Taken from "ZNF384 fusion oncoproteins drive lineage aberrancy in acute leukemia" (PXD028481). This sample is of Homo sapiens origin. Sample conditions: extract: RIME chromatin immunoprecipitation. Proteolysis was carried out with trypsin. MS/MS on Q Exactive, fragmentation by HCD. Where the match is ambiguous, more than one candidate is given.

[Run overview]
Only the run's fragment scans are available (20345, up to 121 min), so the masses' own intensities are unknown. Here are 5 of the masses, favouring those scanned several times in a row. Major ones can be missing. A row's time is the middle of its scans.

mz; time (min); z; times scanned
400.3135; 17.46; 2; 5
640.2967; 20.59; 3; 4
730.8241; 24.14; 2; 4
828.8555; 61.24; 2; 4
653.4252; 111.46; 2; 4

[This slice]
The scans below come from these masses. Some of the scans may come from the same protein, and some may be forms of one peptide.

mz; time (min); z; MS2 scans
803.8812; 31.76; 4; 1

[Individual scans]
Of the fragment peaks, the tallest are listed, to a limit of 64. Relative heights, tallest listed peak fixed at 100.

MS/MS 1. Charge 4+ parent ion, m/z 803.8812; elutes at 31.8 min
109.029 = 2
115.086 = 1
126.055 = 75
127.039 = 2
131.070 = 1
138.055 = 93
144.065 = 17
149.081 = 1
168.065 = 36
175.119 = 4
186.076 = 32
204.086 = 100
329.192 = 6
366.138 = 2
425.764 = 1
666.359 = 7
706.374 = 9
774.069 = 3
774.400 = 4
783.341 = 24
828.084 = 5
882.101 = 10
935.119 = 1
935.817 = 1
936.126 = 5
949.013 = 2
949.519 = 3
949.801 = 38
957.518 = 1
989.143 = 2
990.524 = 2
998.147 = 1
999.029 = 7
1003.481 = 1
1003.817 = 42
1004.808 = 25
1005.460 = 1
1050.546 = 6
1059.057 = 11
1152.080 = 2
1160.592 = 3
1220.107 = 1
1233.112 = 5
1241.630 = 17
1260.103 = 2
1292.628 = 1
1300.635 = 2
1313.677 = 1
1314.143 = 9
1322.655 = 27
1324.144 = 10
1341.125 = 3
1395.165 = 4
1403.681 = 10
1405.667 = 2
What each peak is: no ion series assigned
Best match: no reliable match

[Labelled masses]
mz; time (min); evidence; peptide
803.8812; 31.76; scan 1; unlabelled